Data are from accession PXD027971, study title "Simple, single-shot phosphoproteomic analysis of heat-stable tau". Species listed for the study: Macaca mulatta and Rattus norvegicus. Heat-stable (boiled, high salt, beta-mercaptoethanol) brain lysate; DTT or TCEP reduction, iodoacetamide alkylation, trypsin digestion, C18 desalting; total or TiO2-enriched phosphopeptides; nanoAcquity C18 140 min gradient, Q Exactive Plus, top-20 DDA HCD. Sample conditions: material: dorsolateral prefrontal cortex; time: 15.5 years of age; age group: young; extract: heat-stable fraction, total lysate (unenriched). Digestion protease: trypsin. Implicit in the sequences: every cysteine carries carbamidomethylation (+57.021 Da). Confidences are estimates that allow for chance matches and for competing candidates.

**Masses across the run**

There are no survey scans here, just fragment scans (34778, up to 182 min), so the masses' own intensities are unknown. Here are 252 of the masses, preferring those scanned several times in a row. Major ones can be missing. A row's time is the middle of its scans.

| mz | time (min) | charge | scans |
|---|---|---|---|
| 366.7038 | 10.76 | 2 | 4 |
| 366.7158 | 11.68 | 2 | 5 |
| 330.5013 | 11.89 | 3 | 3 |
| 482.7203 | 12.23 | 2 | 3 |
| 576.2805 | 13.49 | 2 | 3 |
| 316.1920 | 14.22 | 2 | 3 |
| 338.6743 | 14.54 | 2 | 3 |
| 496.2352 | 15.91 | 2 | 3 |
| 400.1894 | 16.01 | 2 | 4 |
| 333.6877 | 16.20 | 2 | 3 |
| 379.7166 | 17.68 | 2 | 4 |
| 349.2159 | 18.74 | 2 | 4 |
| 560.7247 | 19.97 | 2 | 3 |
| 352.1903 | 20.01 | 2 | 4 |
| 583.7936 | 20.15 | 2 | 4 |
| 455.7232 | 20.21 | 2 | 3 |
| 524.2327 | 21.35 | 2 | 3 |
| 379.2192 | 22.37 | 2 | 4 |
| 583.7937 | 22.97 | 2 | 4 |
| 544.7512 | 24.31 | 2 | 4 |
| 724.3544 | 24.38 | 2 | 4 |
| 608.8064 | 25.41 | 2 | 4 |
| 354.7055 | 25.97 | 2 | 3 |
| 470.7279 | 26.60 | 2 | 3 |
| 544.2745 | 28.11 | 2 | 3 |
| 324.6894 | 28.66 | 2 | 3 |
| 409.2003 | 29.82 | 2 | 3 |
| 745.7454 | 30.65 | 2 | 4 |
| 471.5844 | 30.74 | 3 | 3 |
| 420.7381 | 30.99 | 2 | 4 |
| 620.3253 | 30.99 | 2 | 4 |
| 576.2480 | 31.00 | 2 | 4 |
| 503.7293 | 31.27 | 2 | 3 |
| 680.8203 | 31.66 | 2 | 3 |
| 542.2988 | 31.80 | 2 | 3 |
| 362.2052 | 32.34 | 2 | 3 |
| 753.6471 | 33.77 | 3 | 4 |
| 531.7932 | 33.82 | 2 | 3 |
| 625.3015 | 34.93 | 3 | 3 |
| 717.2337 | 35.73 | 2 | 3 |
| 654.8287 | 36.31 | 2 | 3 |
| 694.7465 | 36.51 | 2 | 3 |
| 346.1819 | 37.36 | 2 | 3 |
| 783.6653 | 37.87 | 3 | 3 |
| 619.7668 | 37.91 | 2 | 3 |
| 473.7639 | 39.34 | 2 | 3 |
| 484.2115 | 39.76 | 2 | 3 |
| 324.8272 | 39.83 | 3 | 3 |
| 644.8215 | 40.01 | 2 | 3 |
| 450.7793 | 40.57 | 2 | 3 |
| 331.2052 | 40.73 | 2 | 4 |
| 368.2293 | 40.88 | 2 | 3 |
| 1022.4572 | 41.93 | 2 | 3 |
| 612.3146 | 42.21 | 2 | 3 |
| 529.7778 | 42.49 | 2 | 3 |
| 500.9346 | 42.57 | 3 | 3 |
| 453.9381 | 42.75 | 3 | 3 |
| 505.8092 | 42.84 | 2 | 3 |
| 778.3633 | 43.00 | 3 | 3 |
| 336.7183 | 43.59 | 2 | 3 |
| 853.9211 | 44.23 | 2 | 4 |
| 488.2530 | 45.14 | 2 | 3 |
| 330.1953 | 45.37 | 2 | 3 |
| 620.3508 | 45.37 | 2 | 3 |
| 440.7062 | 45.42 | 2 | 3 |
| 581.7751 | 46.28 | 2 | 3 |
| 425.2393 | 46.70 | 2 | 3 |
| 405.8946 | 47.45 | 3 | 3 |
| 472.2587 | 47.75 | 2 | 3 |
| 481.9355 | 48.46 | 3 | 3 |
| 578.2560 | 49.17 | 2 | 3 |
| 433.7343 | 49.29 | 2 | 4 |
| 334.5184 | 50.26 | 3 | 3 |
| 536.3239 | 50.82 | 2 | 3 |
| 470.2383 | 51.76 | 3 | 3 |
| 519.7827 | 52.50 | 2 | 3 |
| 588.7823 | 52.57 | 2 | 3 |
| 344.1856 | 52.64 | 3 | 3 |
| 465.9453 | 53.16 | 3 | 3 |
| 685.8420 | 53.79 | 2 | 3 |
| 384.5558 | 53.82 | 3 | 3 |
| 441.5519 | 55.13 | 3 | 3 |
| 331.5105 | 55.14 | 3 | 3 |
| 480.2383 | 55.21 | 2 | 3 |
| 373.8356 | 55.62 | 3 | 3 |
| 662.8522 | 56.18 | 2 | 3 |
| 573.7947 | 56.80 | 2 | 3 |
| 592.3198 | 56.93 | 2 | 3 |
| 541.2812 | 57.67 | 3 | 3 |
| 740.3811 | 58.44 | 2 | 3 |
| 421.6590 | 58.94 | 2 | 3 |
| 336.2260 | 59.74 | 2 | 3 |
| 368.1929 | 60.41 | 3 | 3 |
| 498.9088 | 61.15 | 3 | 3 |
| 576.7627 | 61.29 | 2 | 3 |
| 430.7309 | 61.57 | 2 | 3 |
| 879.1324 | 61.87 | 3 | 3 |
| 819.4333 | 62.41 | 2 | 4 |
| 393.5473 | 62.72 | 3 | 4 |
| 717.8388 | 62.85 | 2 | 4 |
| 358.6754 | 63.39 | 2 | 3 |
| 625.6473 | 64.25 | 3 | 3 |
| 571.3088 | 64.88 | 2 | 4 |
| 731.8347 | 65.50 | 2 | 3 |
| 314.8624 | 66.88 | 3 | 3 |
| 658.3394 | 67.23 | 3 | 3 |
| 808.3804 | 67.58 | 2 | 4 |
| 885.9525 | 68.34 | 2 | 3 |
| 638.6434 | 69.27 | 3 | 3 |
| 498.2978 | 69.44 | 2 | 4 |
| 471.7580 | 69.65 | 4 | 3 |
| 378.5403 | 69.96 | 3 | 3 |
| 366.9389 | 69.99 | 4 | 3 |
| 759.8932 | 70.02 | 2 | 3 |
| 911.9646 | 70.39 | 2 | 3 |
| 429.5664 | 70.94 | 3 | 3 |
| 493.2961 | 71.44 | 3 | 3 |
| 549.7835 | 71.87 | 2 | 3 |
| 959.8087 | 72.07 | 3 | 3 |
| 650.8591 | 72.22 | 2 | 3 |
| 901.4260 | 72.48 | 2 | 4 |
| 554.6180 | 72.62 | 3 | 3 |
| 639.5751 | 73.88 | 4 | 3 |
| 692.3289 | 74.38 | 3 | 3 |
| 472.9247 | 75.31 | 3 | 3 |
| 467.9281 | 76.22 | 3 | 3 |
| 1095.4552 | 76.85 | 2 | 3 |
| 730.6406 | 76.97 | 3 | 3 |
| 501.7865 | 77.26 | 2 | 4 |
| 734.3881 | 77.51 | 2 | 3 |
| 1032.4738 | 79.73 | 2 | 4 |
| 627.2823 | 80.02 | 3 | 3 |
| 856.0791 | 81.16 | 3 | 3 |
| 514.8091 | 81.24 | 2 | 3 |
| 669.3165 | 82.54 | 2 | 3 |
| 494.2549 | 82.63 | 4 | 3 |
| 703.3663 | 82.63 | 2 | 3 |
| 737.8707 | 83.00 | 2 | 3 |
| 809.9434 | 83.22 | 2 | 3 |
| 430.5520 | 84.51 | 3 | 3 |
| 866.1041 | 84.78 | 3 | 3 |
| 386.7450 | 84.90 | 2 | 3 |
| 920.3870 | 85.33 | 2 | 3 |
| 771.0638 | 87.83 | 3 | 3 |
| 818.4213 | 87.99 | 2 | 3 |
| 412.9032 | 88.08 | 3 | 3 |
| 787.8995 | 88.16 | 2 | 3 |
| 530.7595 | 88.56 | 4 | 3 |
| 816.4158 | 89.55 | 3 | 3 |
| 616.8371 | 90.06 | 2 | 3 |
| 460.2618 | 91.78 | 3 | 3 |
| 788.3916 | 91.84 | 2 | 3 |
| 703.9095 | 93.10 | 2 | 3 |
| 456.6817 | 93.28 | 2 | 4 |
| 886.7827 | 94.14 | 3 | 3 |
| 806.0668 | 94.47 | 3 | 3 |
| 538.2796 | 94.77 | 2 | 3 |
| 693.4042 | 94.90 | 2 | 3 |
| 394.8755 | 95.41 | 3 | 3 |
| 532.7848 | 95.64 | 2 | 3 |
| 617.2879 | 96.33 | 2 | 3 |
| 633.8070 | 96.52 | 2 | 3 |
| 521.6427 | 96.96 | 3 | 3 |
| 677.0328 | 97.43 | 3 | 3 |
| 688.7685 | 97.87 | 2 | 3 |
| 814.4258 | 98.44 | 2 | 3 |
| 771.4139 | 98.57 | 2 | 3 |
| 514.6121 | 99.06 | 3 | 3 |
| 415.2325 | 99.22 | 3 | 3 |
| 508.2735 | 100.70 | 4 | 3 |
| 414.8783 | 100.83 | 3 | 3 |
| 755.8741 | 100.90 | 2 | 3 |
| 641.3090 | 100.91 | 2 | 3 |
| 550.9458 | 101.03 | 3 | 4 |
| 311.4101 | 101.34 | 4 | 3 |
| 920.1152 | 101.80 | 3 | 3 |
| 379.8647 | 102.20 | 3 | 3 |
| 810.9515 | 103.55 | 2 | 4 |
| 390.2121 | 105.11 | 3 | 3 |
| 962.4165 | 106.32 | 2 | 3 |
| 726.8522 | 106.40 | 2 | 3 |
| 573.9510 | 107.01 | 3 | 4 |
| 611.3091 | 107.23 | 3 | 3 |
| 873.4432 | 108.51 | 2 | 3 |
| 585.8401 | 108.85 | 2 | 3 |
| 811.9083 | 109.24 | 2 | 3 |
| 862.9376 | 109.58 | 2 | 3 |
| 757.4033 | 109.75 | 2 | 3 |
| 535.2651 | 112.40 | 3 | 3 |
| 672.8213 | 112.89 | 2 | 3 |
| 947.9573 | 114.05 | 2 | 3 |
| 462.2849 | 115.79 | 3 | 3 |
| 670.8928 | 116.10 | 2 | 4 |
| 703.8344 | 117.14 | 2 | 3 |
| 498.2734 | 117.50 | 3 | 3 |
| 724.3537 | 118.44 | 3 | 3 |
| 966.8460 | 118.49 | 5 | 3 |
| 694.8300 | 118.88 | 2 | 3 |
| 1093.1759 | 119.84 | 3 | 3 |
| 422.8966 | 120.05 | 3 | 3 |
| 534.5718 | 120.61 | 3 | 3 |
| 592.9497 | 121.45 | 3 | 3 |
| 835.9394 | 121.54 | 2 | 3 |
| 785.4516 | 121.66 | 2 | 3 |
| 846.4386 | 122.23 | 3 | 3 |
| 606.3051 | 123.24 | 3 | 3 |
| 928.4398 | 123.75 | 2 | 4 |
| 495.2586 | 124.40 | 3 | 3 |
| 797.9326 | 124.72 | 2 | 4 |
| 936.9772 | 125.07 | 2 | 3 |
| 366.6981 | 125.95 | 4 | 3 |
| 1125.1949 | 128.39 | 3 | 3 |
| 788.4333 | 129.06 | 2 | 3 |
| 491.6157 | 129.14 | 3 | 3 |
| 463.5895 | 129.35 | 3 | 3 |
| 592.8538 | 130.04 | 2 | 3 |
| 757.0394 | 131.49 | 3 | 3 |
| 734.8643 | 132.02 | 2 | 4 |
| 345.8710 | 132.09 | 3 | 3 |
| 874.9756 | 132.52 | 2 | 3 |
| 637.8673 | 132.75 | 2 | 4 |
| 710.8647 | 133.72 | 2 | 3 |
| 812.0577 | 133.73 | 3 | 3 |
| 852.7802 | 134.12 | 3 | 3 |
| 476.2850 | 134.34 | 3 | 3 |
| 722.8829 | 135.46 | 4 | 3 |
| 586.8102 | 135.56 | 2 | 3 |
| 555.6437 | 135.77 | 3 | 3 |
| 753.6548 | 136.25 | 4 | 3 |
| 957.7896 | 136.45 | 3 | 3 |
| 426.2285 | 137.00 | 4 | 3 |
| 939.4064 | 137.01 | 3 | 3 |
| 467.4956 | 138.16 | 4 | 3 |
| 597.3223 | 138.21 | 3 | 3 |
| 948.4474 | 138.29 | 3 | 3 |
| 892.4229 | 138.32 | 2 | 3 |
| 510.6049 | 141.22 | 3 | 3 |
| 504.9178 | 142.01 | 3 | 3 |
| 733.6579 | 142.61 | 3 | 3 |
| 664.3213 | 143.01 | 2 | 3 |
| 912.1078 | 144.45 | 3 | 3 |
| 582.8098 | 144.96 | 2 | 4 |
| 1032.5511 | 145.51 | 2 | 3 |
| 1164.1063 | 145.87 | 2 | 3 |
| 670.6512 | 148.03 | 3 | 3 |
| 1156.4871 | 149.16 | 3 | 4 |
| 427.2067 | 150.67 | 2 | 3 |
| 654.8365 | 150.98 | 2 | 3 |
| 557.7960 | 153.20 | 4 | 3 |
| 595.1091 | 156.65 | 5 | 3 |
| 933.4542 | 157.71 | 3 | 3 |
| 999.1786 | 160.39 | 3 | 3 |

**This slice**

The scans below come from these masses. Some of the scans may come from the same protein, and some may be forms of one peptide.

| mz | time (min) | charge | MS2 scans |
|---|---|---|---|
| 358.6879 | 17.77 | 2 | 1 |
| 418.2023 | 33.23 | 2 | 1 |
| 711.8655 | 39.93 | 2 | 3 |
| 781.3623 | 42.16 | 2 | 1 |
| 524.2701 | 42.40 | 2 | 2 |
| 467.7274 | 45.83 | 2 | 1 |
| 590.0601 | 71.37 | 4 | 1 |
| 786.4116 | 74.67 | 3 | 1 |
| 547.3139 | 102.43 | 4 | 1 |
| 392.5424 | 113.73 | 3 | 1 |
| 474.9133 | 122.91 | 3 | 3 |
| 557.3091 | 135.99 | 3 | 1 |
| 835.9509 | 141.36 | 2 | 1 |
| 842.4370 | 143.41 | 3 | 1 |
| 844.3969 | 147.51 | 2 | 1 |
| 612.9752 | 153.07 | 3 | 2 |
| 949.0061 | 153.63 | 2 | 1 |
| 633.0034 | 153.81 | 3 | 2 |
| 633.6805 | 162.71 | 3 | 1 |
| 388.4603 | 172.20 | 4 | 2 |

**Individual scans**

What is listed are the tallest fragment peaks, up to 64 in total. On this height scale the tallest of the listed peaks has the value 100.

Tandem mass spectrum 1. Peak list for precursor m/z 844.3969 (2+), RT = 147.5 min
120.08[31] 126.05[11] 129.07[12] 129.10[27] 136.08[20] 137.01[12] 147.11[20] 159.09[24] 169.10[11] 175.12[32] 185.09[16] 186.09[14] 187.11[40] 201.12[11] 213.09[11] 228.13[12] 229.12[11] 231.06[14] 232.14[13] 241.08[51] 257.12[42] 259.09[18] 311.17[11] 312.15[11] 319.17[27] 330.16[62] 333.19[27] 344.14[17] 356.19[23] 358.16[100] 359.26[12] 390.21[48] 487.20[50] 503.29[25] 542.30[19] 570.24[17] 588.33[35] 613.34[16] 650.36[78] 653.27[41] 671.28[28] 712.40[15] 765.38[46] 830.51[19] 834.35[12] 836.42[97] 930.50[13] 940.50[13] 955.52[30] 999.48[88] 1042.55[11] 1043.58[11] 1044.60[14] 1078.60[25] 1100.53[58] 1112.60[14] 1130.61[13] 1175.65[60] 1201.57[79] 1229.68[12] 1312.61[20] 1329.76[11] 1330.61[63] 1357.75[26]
Peak assignments: 175.12 [y1 +R], 232.14 [y2 +G], 319.17 [y3 +S], 390.21 [y4 +A], 503.29 [y5 +I], 650.36 [y6 +F], 765.38 [y7 +D], 836.42 [y8 +A], 999.48 [y9 +Y], 1100.53 [y10 +T], 1201.57 [y11 +T], 1330.61 [y12 +E], 259.09 [b2 +[+42.0106]-TD], 358.16 [b3 +V], 487.20 [b4 +E], 1312.61 [y12-H2O], 241.08 [b2-H2O], 570.24 [b5-H2O], 671.28 [b6-H2O], 834.35 [b7-H2O], 330.16 [a3], 201.12 [internal-VE-CO], 229.12 [internal-VE], 344.14 [internal-DVE], 120.08 [Imm-F], 136.08 [Imm-Y]
Best match: [+42.0106]-TDVETTYADFIASGR (prob. 0.99)
Looks chimeric with: AGQVVTIWAAGAGATHSPPTDLVWK, 3+, precursor 845.11. Ions: 129.07 [b2], 147.11 [y1], 257.12 [b3], 333.19 [y2], 356.19 [b4], 955.52 [y8], 1042.55 [y9]

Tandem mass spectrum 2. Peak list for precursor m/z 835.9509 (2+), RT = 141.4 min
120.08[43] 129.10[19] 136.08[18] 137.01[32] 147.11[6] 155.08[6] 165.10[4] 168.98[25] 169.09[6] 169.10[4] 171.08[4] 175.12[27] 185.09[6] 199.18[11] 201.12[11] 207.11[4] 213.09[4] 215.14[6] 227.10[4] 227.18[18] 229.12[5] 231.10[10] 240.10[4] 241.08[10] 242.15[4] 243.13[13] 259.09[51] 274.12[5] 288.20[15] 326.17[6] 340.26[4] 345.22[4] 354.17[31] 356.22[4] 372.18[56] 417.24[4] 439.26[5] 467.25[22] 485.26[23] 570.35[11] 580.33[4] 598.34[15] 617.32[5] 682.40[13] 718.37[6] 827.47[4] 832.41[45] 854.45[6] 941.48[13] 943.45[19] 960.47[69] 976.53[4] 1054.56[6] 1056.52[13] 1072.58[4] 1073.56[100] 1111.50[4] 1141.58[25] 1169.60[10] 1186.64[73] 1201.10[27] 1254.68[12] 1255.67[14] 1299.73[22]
Peak assignments: 175.12 [y1 +R], 288.20 [y2 +L], 417.24 [y3 +Q[+0.9840]], 617.32 [y5 +AE], 718.37 [y6 +T], 832.41 [y7 +N], 960.47 [y8 +Q], 1073.56 [y9 +L], 1186.64 [y10 +L], 1299.73 [y11 +L], 259.09 [b2 +EE], 372.18 [b3 +L], 485.26 [b4 +L], 598.34 [b5 +L], 1054.56 [b9], 943.45 [y8-NH3], 1056.52 [y9-NH3], 1169.60 [y10-NH3], 241.08 [b2-H2O], 354.17 [b3-H2O], 467.25 [b4-H2O], 580.33 [b5-H2O], 231.10 [a2], 570.35 [a5], 199.18 [internal-LL-CO], 215.14 [internal-EL-CO], 227.18 [internal-LL], 242.15 [internal-LQ], 243.13 [internal-EL], 340.26 [internal-LLL], 356.22 [internal-ELL]
Best match: EELLLLQNTAEQ[+0.9840]LR (prob. 0.99)

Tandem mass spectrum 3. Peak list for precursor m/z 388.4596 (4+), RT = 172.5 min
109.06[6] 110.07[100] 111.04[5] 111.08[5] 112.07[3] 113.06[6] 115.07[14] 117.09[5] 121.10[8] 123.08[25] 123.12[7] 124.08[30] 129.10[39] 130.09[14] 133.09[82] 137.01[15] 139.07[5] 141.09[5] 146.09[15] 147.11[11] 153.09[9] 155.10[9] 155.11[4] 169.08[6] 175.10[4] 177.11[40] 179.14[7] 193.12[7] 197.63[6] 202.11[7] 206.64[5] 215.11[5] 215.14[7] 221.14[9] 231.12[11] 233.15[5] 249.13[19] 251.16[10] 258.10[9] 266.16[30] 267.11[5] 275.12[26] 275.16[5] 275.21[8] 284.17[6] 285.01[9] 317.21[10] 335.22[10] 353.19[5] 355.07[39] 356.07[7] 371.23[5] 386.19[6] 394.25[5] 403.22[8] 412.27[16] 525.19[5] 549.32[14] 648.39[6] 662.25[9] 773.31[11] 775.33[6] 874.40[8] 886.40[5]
Peak assignments: 147.11 [y1 +K], 275.21 [y2 +K], 412.27 [y3 +H], 206.64 [y3 2+], 549.32 [y4 +H], 275.16 [y4 2+], 648.39 [y5 +V], 266.16 [b2 +KH], 403.22 [b3 +H], 129.10 [y1-H2O], 130.09 [y1-NH3], 394.25 [y3-H2O], 249.13 [b2-NH3], 386.19 [b3-NH3], 773.31 [b6-NH3], 886.40 [b7-NH3], 525.19 [internal-HEEE], 110.07 [Imm-H]
Best match: KHHEEEIVHHKK (prob. 0.99)

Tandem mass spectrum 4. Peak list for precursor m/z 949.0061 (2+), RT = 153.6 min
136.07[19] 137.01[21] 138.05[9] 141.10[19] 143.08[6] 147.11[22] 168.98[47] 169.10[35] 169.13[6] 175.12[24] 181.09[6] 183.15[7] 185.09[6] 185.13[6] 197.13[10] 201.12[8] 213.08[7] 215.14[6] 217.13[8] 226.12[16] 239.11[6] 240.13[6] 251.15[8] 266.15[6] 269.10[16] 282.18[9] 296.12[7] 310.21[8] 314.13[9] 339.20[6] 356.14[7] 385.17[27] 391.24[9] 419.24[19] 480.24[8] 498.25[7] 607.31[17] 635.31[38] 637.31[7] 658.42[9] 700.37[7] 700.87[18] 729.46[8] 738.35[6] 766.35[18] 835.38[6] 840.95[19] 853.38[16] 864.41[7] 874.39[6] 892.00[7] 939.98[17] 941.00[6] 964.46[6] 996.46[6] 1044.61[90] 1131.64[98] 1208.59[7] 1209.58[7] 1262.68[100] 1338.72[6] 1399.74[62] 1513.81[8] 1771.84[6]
Peak assignments: 175.12 [y1 +R], 658.42 [y6], 729.46 [y7 +A], 1044.61 [y10 +PFA], 1131.64 [y11 +S], 1262.68 [y12 +M], 1399.74 [y13 +H], 700.37 [y13 2+], 840.95 [y16 2+ +PAL], 314.13 [b3 +DTP], 385.17 [b4 +A], 498.25 [b5 +L], 635.31 [b6 +H], 766.35 [b7 +M], 853.38 [b8 +S], 296.12 [b3-H2O], 480.24 [b5-H2O], 835.38 [b8-H2O], 607.31 [a6], 939.98 [prec-H2O 2+], 141.10 [internal-PA-CO], 143.08 [internal-AA], 169.10 [internal-PA], 185.09 [internal-SP], 185.13 [internal-AL], 197.13 [internal-TL-H2O], 201.12 [internal-VT], 215.14 [internal-TL], 251.15 [internal-LH], 269.10 [internal-HM], 282.18 [internal-PAL], 356.14 [internal-HMS], 419.24 [internal-PALH], 637.31 [internal-PALHMS]
Best match: DTPALHMSPFAAGVTLLR (prob. 0.99)

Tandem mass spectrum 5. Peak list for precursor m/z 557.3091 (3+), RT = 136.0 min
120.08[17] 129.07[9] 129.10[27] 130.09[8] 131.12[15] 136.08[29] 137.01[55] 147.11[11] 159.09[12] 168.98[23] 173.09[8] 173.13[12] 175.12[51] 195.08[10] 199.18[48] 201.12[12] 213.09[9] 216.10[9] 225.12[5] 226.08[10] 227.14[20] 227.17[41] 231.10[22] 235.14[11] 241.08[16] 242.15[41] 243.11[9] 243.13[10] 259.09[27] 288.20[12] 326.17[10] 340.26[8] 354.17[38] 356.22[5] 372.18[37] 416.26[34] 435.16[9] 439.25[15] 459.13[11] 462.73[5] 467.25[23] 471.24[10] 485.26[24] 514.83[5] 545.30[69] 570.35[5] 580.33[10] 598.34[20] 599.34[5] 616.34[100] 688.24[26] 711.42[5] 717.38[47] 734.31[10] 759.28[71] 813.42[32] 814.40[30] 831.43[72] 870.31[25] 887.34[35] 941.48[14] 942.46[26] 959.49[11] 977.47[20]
Compared with scan 2, the neutral mass is about 0.98 Da lighter. Recurring here: that scan's b2, b3, b4, b5, y1 and y2. Shifted by that mass: scan 2's y3 to 416.26, y5 to 616.34, y6 to 717.38, y7 to 831.43, y8 to 959.49.
Peak assignments: 175.12 [y1 +R], 288.20 [y2 +L], 416.26 [y3 +Q], 545.30 [y4 +E], 616.34 [y5 +A], 717.38 [y6 +T], 831.43 [y7 +N], 959.49 [y8 +Q], 259.09 [b2 +EE], 372.18 [b3 +L], 485.26 [b4 +L], 598.34 [b5 +L], 711.42 [b6 +L], 813.42 [y7-H2O], 814.40 [y7-NH3], 941.48 [y8-H2O], 942.46 [y8-NH3], 471.24 [y8-H2O 2+], 241.08 [b2-H2O], 354.17 [b3-H2O], 467.25 [b4-H2O], 580.33 [b5-H2O], 231.10 [a2], 570.35 [a5], 173.09 [internal-TA], 199.18 [internal-LL-CO], 216.10 [internal-NT], 225.12 [internal-EL-H2O], 227.17 [internal-LL], 242.15 [internal-LQ], 243.11 [internal-QN], 243.13 [internal-EL], 340.26 [internal-LLL], 356.22 [internal-ELL]
Best match: EELLLLQNTAEQLR (prob. 0.99)

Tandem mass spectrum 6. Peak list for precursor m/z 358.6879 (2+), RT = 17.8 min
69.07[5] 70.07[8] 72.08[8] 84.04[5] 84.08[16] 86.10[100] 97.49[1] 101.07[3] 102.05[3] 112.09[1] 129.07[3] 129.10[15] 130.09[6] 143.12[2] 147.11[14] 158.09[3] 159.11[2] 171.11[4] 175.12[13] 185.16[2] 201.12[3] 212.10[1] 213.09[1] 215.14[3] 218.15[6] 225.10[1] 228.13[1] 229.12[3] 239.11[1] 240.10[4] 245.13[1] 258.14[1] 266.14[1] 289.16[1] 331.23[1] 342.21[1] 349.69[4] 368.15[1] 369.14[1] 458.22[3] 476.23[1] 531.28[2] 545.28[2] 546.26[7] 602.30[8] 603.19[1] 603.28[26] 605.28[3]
Peak assignments: 175.12 [y1 +R], 289.16 [y2 +N], 245.13 [y4 2+ +AQ[+0.9840]], 546.26 [y5 +G], 603.28 [y6 +G], 171.11 [b2 +IG], 228.13 [b3 +G], 158.09 [y1-NH3], 143.12 [a2], 101.07 [internal-GA-CO], 129.07 [internal-GA], 86.10 [Imm-L/I], 112.09 [Imm-R-NH3]
Best match: IGGAQ[+0.9840]NR (prob. 0.85); else IGGAQN[+0.9840]R (prob. 0.10)

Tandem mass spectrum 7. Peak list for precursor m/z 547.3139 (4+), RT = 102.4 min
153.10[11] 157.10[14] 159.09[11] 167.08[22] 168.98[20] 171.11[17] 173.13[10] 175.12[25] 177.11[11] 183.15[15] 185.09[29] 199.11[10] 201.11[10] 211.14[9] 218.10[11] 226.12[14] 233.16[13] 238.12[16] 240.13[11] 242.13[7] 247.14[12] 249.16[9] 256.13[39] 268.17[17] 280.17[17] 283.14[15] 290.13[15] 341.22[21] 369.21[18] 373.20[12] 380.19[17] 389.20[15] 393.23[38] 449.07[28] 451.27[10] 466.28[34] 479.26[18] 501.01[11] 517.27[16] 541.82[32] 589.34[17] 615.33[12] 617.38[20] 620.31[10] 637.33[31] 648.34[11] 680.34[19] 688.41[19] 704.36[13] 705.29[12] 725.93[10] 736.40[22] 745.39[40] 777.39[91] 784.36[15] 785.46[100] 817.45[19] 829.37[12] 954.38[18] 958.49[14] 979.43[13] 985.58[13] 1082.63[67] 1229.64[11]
Peak assignments: 175.12 [y1 +R], 617.38 [y6], 688.41 [y7 +A], 785.46 [y8 +P], 393.23 [y8 2+], 985.58 [y10 +SL], 1082.63 [y11 +P], 541.82 [y11 2+], 725.93 [y15 2+], 637.33 [b6], 736.40 [b7 +V], 240.13 [b2-H2O], 620.31 [b6-NH3], 226.12 [internal-PAG], 238.12 [internal-PSA-H2O], 256.13 [internal-PSA], 283.14 [internal-PAN], 369.21 [internal-PSAL], 380.19 [internal-PPAN], 479.26 [internal-PPANV]
Best match: EKPPANVPSALPSLPAGSGLKR (prob. 0.90)

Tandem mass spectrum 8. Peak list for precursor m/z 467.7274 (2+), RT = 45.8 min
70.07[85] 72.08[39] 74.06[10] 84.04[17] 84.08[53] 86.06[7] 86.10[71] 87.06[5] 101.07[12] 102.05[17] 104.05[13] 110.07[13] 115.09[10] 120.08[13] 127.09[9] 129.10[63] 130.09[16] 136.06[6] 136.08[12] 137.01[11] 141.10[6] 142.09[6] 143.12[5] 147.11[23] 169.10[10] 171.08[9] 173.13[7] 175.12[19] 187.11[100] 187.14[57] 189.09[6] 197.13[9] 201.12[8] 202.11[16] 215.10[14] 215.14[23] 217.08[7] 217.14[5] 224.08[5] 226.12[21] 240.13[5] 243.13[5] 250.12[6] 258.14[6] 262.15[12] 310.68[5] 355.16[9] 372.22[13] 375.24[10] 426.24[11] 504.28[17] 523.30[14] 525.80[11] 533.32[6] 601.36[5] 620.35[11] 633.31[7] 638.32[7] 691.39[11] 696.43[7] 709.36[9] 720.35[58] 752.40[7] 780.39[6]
Peak assignments: 175.12 [y1 +R], 262.15 [y2 +S], 375.24 [y3 +L], 504.28 [y4 +E], 633.31 [y5 +E], 720.35 [y6 +S], 215.10 [b2 +DV], 187.11 [a2], 72.08 [Imm-V], 84.04 [Imm-E-H2O], 86.10 [Imm-L/I], 102.05 [Imm-E]
Best match: DVSEELSR (prob. 0.99)

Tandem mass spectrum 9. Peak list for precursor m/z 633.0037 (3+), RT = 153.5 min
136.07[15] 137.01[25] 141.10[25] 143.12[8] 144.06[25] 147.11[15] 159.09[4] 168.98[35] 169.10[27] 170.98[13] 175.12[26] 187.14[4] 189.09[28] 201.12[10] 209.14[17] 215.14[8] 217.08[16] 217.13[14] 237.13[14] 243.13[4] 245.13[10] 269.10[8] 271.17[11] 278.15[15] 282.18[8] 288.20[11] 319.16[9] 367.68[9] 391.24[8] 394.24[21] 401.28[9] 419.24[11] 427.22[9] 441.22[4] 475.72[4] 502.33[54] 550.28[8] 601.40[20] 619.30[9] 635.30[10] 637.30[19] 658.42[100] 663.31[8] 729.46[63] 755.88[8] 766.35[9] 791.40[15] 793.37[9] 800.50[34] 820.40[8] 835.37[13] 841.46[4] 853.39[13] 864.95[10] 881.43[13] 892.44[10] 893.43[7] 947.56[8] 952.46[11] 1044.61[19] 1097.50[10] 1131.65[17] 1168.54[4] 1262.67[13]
The same neutral mass as scan 4, at another charge and at about the same time. Recurring here: scan 4's b7, b8, y1, y6, y7, y10, y11 and y12.
Peak assignments: 175.12 [y1 +R], 288.20 [y2 +L], 401.28 [y3 +L], 502.33 [y4 +T], 601.40 [y5 +V], 658.42 [y6 +G], 729.46 [y7 +A], 800.50 [y8 +A], 947.56 [y9 +F], 1044.61 [y10 +P], 1131.65 [y11 +S], 1262.67 [y12 +M], 217.08 [b2 +DT], 635.30 [b6], 766.35 [b7 +M], 853.39 [b8 +S], 475.72 [b9 2+ +P], 1097.50 [b10 +F], 1168.54 [b11 +A], 271.17 [y2-NH3], 835.37 [b8-H2O], 189.09 [a2], 141.10 [internal-PA-CO], 169.10 [internal-PA], 187.14 [internal-TL-CO], 201.12 [internal-VT], 215.14 [internal-TL], 217.13 [internal-PF-CO], 245.13 [internal-PF], 269.10 [internal-HM], 282.18 [internal-PAL], 419.24 [internal-PALH], 550.28 [internal-PALHM], 637.30 [internal-PALHMS]
Best match: DTPALHMSPFAAGVTLLR (prob. 0.99)

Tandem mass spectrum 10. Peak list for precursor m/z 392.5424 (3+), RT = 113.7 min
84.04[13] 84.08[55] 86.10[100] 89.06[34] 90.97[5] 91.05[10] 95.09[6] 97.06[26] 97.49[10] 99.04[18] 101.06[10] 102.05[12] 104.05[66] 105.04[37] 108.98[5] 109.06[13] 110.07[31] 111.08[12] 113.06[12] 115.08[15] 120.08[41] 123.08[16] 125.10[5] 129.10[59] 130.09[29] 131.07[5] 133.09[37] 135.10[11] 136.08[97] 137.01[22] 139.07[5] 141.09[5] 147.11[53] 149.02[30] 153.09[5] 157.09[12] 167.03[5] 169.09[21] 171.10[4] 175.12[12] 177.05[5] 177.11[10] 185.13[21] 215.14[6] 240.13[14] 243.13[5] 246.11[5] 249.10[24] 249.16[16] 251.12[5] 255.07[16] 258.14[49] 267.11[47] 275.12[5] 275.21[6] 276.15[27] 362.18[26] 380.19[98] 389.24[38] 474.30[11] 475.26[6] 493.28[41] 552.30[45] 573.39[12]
Peak assignments: 147.11 [y1 +K], 276.15 [y2 +E], 389.24 [y3 +L], 552.30 [y4 +Y], 267.11 [b2 +EH], 380.19 [b3 +L], 493.28 [b4 +L], 129.10 [y1-H2O], 130.09 [y1-NH3], 258.14 [y2-H2O], 249.10 [b2-H2O], 362.18 [b3-H2O], 475.26 [b4-H2O], 102.05 [a1], 215.14 [internal-LE-CO], 243.13 [internal-LE], 84.04 [Imm-E-H2O], 84.08 [Imm-K-NH3], 86.10 [Imm-L/I], 104.05 [Imm-M], 110.07 [Imm-H], 136.08 [Imm-Y]
Best match: EHLLMYLEK (prob. 0.99)

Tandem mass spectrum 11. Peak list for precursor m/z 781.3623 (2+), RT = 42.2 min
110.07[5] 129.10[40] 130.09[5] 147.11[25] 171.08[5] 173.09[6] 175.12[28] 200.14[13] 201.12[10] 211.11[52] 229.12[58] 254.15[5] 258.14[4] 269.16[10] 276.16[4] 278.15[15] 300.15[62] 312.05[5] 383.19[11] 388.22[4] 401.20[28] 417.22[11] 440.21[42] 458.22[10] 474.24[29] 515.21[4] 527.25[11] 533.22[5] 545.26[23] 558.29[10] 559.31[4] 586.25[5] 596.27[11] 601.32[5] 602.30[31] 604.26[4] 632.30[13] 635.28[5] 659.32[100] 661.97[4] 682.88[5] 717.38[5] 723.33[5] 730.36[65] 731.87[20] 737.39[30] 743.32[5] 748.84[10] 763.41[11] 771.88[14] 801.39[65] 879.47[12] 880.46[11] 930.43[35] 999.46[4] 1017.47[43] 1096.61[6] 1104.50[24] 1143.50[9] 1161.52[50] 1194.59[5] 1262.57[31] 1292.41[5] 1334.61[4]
Peak assignments: 175.12 [y1 +R], 417.22 [y5], 474.24 [y6 +G], 602.30 [y8 +GA], 659.32 [y9 +G], 730.36 [y10 +A], 801.39 [y11 +A], 930.43 [y12 +E], 1104.50 [y14 +SS], 1161.52 [y15 +G], 1262.57 [y16 +T], 229.12 [b2 +[+42.0106]-SV], 300.15 [b3 +A], 401.20 [b4 +T], 458.22 [b5 +G], 999.46 [y13-H2O], 1143.50 [y15-H2O], 211.11 [b2-H2O], 383.19 [b4-H2O], 440.21 [b5-H2O], 527.25 [b6-H2O], 743.32 [b8-H2O], 201.12 [a2], 173.09 [internal-AT]
Best match: [+42.0106]-SVATGSSEAAGGAGGGGAR (prob. 0.99)

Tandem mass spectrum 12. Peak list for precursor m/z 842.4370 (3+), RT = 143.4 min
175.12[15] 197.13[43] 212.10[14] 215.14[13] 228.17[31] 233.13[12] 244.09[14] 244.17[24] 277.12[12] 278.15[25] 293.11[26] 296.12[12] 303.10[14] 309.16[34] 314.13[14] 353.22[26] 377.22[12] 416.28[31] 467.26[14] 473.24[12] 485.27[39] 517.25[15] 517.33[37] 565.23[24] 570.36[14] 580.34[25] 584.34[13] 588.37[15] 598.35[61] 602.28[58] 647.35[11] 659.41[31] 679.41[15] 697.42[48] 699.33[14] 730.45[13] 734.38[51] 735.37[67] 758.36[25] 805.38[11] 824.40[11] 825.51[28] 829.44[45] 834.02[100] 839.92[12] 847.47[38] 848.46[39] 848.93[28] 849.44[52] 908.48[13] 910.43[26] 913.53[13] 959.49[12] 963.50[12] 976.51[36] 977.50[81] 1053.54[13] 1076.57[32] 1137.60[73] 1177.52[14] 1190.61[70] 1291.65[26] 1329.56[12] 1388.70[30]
Peak assignments: 278.15 [y2 +MK], 647.35 [y5 +LQQ], 734.38 [y6 +S], 847.47 [y7 +I], 976.51 [y8 +E], 1190.61 [y10 +N[+0.9840]V], 1291.65 [y11 +T], 1388.70 [y12 +P], 848.93 [y15 2+ +PPN], 228.17 [b2 +VK], 829.44 [b7], 1137.60 [b10 +PPN], 839.92 [b15 2+], 959.49 [y8-NH3], 908.48 [b8-H2O], 296.12 [internal-PTN[+0.9840]-H2O], 309.16 [internal-PPN], 314.13 [internal-PTN[+0.9840]], 473.24 [internal-PVFE], 602.28 [internal-PVFEE], 699.33 [internal-PVFEEP]
Best match: VKPVFEEPPNPTN[+0.9840]VEISLQQMK (prob. 0.30); else VKPVFEEPPNPTNVEISLQ[+0.9840]QMK (prob. 0.15); else VKPVFEEPPNPTNVEISLQQ[+0.9840]MK (prob. 0.15); else none of these (prob. 0.40)

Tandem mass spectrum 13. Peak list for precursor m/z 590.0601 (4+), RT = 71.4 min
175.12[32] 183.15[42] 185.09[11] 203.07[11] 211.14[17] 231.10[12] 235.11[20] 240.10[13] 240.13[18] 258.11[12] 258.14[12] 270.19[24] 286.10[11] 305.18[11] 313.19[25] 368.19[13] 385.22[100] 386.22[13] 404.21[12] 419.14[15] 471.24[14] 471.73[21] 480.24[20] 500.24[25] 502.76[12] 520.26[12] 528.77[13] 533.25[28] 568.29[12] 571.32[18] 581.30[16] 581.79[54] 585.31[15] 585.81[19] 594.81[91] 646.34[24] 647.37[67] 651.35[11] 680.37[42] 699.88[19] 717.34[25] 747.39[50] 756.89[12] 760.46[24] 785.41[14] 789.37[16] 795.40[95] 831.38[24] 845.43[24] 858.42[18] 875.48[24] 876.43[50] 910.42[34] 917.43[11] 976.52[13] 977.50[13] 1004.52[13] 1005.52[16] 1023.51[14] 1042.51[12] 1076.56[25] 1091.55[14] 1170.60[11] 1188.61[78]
Peak assignments: 875.48 [y7], 1004.52 [y8 +E], 502.76 [y8 2+], 585.31 [b9 2+], 699.88 [y12-NH3 2+], 585.81 [prec-NH3 4+], 1005.52 [y8 isotope]
Best match: IWYYSTKVQLAELIDCLNK (prob. 0.60); else none of these (prob. 0.40)

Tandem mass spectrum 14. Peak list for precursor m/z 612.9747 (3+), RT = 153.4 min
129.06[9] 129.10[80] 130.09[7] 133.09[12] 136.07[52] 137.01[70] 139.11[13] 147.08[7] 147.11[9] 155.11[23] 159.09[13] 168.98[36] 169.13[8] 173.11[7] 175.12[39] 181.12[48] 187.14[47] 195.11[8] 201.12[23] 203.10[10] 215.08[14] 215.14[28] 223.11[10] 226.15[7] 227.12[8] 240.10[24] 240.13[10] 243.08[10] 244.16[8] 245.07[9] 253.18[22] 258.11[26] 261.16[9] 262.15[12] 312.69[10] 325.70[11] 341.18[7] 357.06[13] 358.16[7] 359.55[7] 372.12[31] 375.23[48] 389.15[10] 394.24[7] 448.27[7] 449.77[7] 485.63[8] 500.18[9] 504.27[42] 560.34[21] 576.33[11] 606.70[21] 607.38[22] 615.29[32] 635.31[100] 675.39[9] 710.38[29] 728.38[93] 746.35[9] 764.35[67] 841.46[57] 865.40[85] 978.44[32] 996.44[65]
Peak assignments: 175.12 [y1 +R], 262.15 [y2 +S], 375.23 [y3 +I], 504.27 [y4 +E], 635.31 [y5 +M], 764.35 [y6 +E], 865.40 [y7 +T], 996.44 [y8 +M], 615.29 [b5], 728.38 [b6 +L], 841.46 [b7 +I], 746.35 [y6-H2O], 978.44 [y8-H2O], 240.13 [b2-H2O], 201.12 [internal-IS], 245.07 [internal-ED], 358.16 [internal-EDL]
Best match: KEDLELIMTEMEISR (prob. 0.99)

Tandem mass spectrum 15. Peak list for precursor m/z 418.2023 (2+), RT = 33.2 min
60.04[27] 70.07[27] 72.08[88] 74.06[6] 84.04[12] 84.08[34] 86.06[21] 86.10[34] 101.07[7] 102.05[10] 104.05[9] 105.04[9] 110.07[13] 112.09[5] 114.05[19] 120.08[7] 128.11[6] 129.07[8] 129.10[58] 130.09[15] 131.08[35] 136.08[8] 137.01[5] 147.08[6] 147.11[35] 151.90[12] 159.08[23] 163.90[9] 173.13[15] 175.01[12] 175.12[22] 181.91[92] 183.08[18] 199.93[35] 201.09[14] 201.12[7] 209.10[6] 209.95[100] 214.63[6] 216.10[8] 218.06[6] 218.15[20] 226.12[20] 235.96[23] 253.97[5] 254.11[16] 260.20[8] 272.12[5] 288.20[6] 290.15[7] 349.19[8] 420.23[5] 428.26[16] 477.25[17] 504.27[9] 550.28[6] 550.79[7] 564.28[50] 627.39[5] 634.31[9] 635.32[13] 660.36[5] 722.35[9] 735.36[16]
Peak assignments: 147.11 [y1 +K], 218.15 [y2 +A], 349.19 [y3 +M], 420.23 [y4 +A], 477.25 [y5 +G], 564.28 [y6 +S], 635.32 [y7 +A], 722.35 [y8 +S], 114.05 [b1 +[+42.0106]-A], 201.09 [b2 +S], 272.12 [b3 +A], 129.10 [y1-H2O], 130.09 [y1-NH3], 201.12 [y2-NH3], 183.08 [b2-H2O], 254.11 [b3-H2O], 86.06 [a1], 216.10 [internal-ASG], 60.04 [Imm-S], 84.08 [Imm-K-NH3], 104.05 [Imm-M]
Best match: [+42.0106]-ASASGAMAK (prob. 0.99)

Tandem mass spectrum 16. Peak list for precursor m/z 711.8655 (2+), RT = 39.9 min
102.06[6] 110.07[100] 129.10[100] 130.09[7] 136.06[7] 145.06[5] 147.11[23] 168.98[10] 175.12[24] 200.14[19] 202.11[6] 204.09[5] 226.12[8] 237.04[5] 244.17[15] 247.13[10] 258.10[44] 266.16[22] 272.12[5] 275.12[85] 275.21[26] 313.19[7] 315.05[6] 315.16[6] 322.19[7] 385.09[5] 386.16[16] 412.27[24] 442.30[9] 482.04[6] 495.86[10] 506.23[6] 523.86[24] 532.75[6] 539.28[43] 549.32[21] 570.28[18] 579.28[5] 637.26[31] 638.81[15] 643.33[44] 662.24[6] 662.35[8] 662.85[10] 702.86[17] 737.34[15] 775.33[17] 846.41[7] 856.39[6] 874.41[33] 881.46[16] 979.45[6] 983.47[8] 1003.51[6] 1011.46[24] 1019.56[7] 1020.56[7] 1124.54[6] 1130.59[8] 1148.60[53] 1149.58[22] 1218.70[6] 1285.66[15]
Compared with scan 3, the neutral mass is about 128.09 Da lighter. The peaks in common include that scan's y1, y2, y3 and y4. Shifted by that mass: that scan's b3 to 275.12 (b2 here).
Peak assignments: 147.11 [y1 +K], 275.21 [y2 +K], 412.27 [y3 +H], 549.32 [y4 +H], 1019.56 [y8], 1148.60 [y9 +E], 1285.66 [y10 +H], 643.33 [y10 2+], 275.12 [b2 +HH], 662.24 [b5 +EEE], 775.33 [b6 +I], 874.41 [b7 +V], 1011.46 [b8 +H], 506.23 [b8 2+], 638.81 [b10 2+ +HK], 129.10 [y1-H2O], 130.09 [y1-NH3], 1130.59 [y9-H2O], 386.16 [b3-H2O], 856.39 [b7-H2O], 247.13 [a2], 846.41 [a7], 983.47 [a8], 702.86 [prec-H2O 2+], 266.16 [internal-HK], 102.06 [Imm-E], 110.07 [Imm-H], 1020.56 [y8 isotope]
Best match: HHEEEIVHHKK (prob. 0.99)

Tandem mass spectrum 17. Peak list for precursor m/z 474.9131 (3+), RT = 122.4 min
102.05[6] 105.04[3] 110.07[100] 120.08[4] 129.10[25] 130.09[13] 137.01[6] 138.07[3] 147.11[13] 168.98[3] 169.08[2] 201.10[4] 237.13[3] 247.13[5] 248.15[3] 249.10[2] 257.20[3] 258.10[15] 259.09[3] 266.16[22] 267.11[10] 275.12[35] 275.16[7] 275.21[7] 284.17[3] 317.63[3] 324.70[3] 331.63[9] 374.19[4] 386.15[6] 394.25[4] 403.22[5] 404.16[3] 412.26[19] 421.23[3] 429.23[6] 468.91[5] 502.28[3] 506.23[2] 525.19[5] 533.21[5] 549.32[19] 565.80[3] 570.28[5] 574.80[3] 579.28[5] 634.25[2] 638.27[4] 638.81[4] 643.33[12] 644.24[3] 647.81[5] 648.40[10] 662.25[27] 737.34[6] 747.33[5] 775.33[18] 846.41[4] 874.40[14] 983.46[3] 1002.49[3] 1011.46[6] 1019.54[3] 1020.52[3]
The same neutral mass as scan 16, at another charge, but 82 min later. The peaks in common include scan 16's b8, b8 2+, b10 2+, y1, y2, y3, y4 and y10 2+.
Peak assignments: 147.11 [y1 +K], 275.21 [y2 +K], 412.26 [y3 +H], 549.32 [y4 +H], 275.16 [y4 2+], 648.40 [y5 +V], 324.70 [y5 2+], 574.80 [y9 2+], 643.33 [y10 2+ +H], 429.23 [y10 3+], 275.12 [b2 +HH], 138.07 [b2 2+], 404.16 [b3 +E], 533.21 [b4 +E], 267.11 [b4 2+], 662.25 [b5 +E], 331.63 [b5 2+], 775.33 [b6 +I], 874.40 [b7 +V], 1011.46 [b8 +H], 506.23 [b8 2+], 638.81 [b10 2+ +HK], 129.10 [y1-H2O], 130.09 [y1-NH3], 257.20 [y2-H2O], 394.25 [y3-H2O], 565.80 [y9-H2O 2+], 386.15 [b3-H2O], 644.24 [b5-H2O], 247.13 [a2], 634.25 [a5], 747.33 [a6], 846.41 [a7], 468.91 [prec-H2O 3+], 237.13 [internal-VH], 266.16 [internal-HK], 374.19 [internal-VHH], 403.22 [internal-HHK], 525.19 [internal-HEEE], 102.05 [Imm-E], 110.07 [Imm-H]
Best match: HHEEEIVHHKK (prob. 0.99)

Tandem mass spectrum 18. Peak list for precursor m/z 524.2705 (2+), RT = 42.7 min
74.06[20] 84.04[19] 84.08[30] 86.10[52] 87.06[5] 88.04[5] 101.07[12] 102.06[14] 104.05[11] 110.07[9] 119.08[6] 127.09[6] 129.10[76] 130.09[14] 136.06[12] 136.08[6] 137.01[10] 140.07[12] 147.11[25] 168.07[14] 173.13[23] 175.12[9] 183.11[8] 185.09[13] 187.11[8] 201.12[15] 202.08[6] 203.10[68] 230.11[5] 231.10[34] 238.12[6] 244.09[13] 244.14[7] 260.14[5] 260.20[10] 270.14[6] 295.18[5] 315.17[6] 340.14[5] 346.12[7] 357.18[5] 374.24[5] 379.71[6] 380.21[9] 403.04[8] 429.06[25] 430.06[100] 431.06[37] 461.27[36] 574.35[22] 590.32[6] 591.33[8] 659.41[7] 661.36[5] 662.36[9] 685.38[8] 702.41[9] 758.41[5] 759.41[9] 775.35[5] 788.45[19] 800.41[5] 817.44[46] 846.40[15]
Peak assignments: 147.11 [y1 +K], 461.27 [y4 +LSN], 574.35 [y5 +L], 817.44 [y7 +QD], 231.10 [b2 +TE], 129.10 [y1-H2O], 130.09 [y1-NH3], 800.41 [y7-NH3], 74.06 [a1], 203.10 [a2], 315.17 [internal-LSN], 357.18 [internal-QDL], 84.04 [Imm-E-H2O], 84.08 [Imm-K-NH3], 86.10 [Imm-L/I], 87.06 [Imm-N], 88.04 [Imm-D], 101.07 [Imm-Q], 102.06 [Imm-E]
Best match: TEQDLLSNK (prob. 0.65); else TEDQLLSNK (prob. 0.35)

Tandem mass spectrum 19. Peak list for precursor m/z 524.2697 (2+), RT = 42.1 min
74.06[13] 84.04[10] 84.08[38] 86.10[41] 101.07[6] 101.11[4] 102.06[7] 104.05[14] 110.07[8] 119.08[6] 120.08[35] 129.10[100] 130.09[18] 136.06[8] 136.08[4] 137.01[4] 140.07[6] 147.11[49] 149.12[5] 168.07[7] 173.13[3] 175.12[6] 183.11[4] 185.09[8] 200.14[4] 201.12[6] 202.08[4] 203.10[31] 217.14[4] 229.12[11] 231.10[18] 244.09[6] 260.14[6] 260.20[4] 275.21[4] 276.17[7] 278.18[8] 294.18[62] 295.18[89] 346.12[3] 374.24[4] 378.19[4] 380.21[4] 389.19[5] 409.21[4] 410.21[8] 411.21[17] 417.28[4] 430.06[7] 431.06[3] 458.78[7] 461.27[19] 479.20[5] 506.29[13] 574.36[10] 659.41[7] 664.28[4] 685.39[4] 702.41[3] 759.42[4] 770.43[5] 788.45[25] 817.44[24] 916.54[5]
Peak assignments: 147.11 [y1 +K], 461.27 [y4 +LSN], 574.36 [y5 +L], 817.44 [y7 +QD], 231.10 [b2 +TE], 129.10 [y1-H2O], 130.09 [y1-NH3], 74.06 [a1], 203.10 [a2], 84.04 [Imm-E-H2O], 84.08 [Imm-K-NH3], 86.10 [Imm-L/I], 101.07 [Imm-Q], 101.11 [Imm-K], 102.06 [Imm-E]
Best match: TEQDLLSNK (prob. 0.50); else TEDQLLSNK (prob. 0.45)
Looks chimeric with: MKELEAAKK, 2+, precursor 524.30. Ions: 260.14 [b2], 275.21 [y2], 389.19 [b3], 417.28 [y4], 659.41 [y6], 788.45 [y7], 916.54 [y8]

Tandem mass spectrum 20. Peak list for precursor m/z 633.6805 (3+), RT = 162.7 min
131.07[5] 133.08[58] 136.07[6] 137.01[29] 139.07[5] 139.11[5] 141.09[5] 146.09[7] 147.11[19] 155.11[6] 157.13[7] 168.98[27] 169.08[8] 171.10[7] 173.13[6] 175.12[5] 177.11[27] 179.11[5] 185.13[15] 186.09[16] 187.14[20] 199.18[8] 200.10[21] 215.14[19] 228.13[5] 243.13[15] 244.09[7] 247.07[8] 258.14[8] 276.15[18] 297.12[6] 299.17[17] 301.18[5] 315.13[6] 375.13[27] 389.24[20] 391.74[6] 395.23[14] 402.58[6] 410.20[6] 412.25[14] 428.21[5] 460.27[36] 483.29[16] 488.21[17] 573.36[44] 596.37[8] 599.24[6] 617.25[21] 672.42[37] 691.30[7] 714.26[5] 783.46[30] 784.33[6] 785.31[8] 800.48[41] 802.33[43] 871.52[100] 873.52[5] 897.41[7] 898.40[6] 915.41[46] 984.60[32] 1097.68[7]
Peak assignments: 147.11 [y1 +K], 276.15 [y2 +E], 389.24 [y3 +L], 460.27 [y4 +A], 573.36 [y5 +L], 672.42 [y6 +V], 800.48 [y7 +Q], 871.52 [y8 +A], 984.60 [y9 +L], 1097.68 [y10 +L], 247.07 [b2 +MD], 375.13 [b3 +Q], 488.21 [b4 +L], 617.25 [b5 +E], 802.33 [b7 +GQ], 915.41 [b8 +L], 258.14 [y2-H2O], 783.46 [y7-NH3], 391.74 [y7-H2O 2+], 599.24 [b5-H2O], 784.33 [b7-H2O], 785.31 [b7-NH3], 897.41 [b8-H2O], 898.40 [b8-NH3], 157.13 [internal-LA-CO], 185.13 [internal-LA], 186.09 [internal-GQ], 200.10 [internal-AQ], 215.14 [internal-LE-CO], 228.13 [internal-QV], 243.13 [internal-LE], 244.09 [internal-DQ], 297.12 [internal-EGQ-H2O], 299.17 [internal-GQL], 315.13 [internal-EGQ], 412.25 [internal-GQLL]
Best match: MDQLEGQLLAQVLALEK (prob. 0.99)

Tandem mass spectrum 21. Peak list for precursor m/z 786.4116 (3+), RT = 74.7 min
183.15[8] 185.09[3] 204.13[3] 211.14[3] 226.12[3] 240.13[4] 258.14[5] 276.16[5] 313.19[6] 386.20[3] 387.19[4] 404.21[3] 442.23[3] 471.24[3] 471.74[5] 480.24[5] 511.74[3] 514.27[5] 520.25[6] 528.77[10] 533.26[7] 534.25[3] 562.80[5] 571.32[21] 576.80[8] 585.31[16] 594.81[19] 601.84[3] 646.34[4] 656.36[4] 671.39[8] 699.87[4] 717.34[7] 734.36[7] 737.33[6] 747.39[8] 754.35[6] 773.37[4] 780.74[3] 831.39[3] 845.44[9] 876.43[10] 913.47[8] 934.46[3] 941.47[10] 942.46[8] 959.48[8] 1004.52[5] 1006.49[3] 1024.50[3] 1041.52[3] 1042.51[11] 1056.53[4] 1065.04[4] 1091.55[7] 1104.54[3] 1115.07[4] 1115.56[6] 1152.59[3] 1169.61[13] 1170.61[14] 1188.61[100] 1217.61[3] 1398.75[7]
Peak assignments: nothing assigned
Best match: none found

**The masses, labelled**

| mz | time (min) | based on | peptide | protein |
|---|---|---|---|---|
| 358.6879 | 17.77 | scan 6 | IGGAQ[+0.9840]NR (site uncertain) | MIF |
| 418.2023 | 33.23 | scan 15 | [+42.0106]-ASASGAMAK | VAPA |
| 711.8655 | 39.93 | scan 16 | HHEEEIVHHKK | ATP5IF1 |
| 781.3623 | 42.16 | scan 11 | [+42.0106]-SVATGSSEAAGGAGGGGAR | PPP1R14C |
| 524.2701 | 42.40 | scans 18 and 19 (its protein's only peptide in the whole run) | TEQDLLSNK (uncertain) | Setd6, if the peptide is right (rests on one peptide) |
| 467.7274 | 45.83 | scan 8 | DVSEELSR | TXLNA |
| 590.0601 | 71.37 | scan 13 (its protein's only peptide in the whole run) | IWYYSTKVQLAELIDCLNK (uncertain) | Nucleosome-remodeling factor subunit BPTF (G7NJB7), if the peptide is right (rests on one peptide) |
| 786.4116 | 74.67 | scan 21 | unassigned | - |
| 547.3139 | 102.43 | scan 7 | EKPPANVPSALPSLPAGSGLKR | CFDP1 |
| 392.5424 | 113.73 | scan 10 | EHLLMYLEK | TMOD2 |
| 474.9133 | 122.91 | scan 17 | HHEEEIVHHKK | ATP5IF1 |
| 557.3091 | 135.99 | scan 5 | EELLLLQNTAEQLR | NPTXR |
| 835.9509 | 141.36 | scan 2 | EELLLLQNTAEQ[+0.9840]LR | NPTXR |
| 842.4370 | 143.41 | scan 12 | VKPVFEEPPNPTN[+0.9840]VEISLQQMK (only a guess) | TMOD2, if the peptide is right |
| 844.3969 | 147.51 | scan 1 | [+42.0106]-TDVETTYADFIASGR | Pkia |
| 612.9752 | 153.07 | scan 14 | KEDLELIMTEMEISR | HYPK |
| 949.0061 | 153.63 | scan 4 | DTPALHMSPFAAGVTLLR | PPP1R17 |
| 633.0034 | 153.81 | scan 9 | DTPALHMSPFAAGVTLLR | PPP1R17 |
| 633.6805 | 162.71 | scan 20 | MDQLEGQLLAQVLALEK | NPTXR |
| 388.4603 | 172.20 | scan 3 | KHHEEEIVHHKK | ATP5IF1 |

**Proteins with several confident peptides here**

- Scans 2, 5 and 20: 2 peptides of Neuronal pentraxin receptor (NPTXR, H9FS44). These scans cover residues 121-134 and 235-251 of its 500 residues.
- Scans 3, 16 and 17: 2 peptides of ATPase inhibitor, mitochondrial (ATP5IF1, F6ZXX7). These scans cover residues 72-83 of its 106 residues.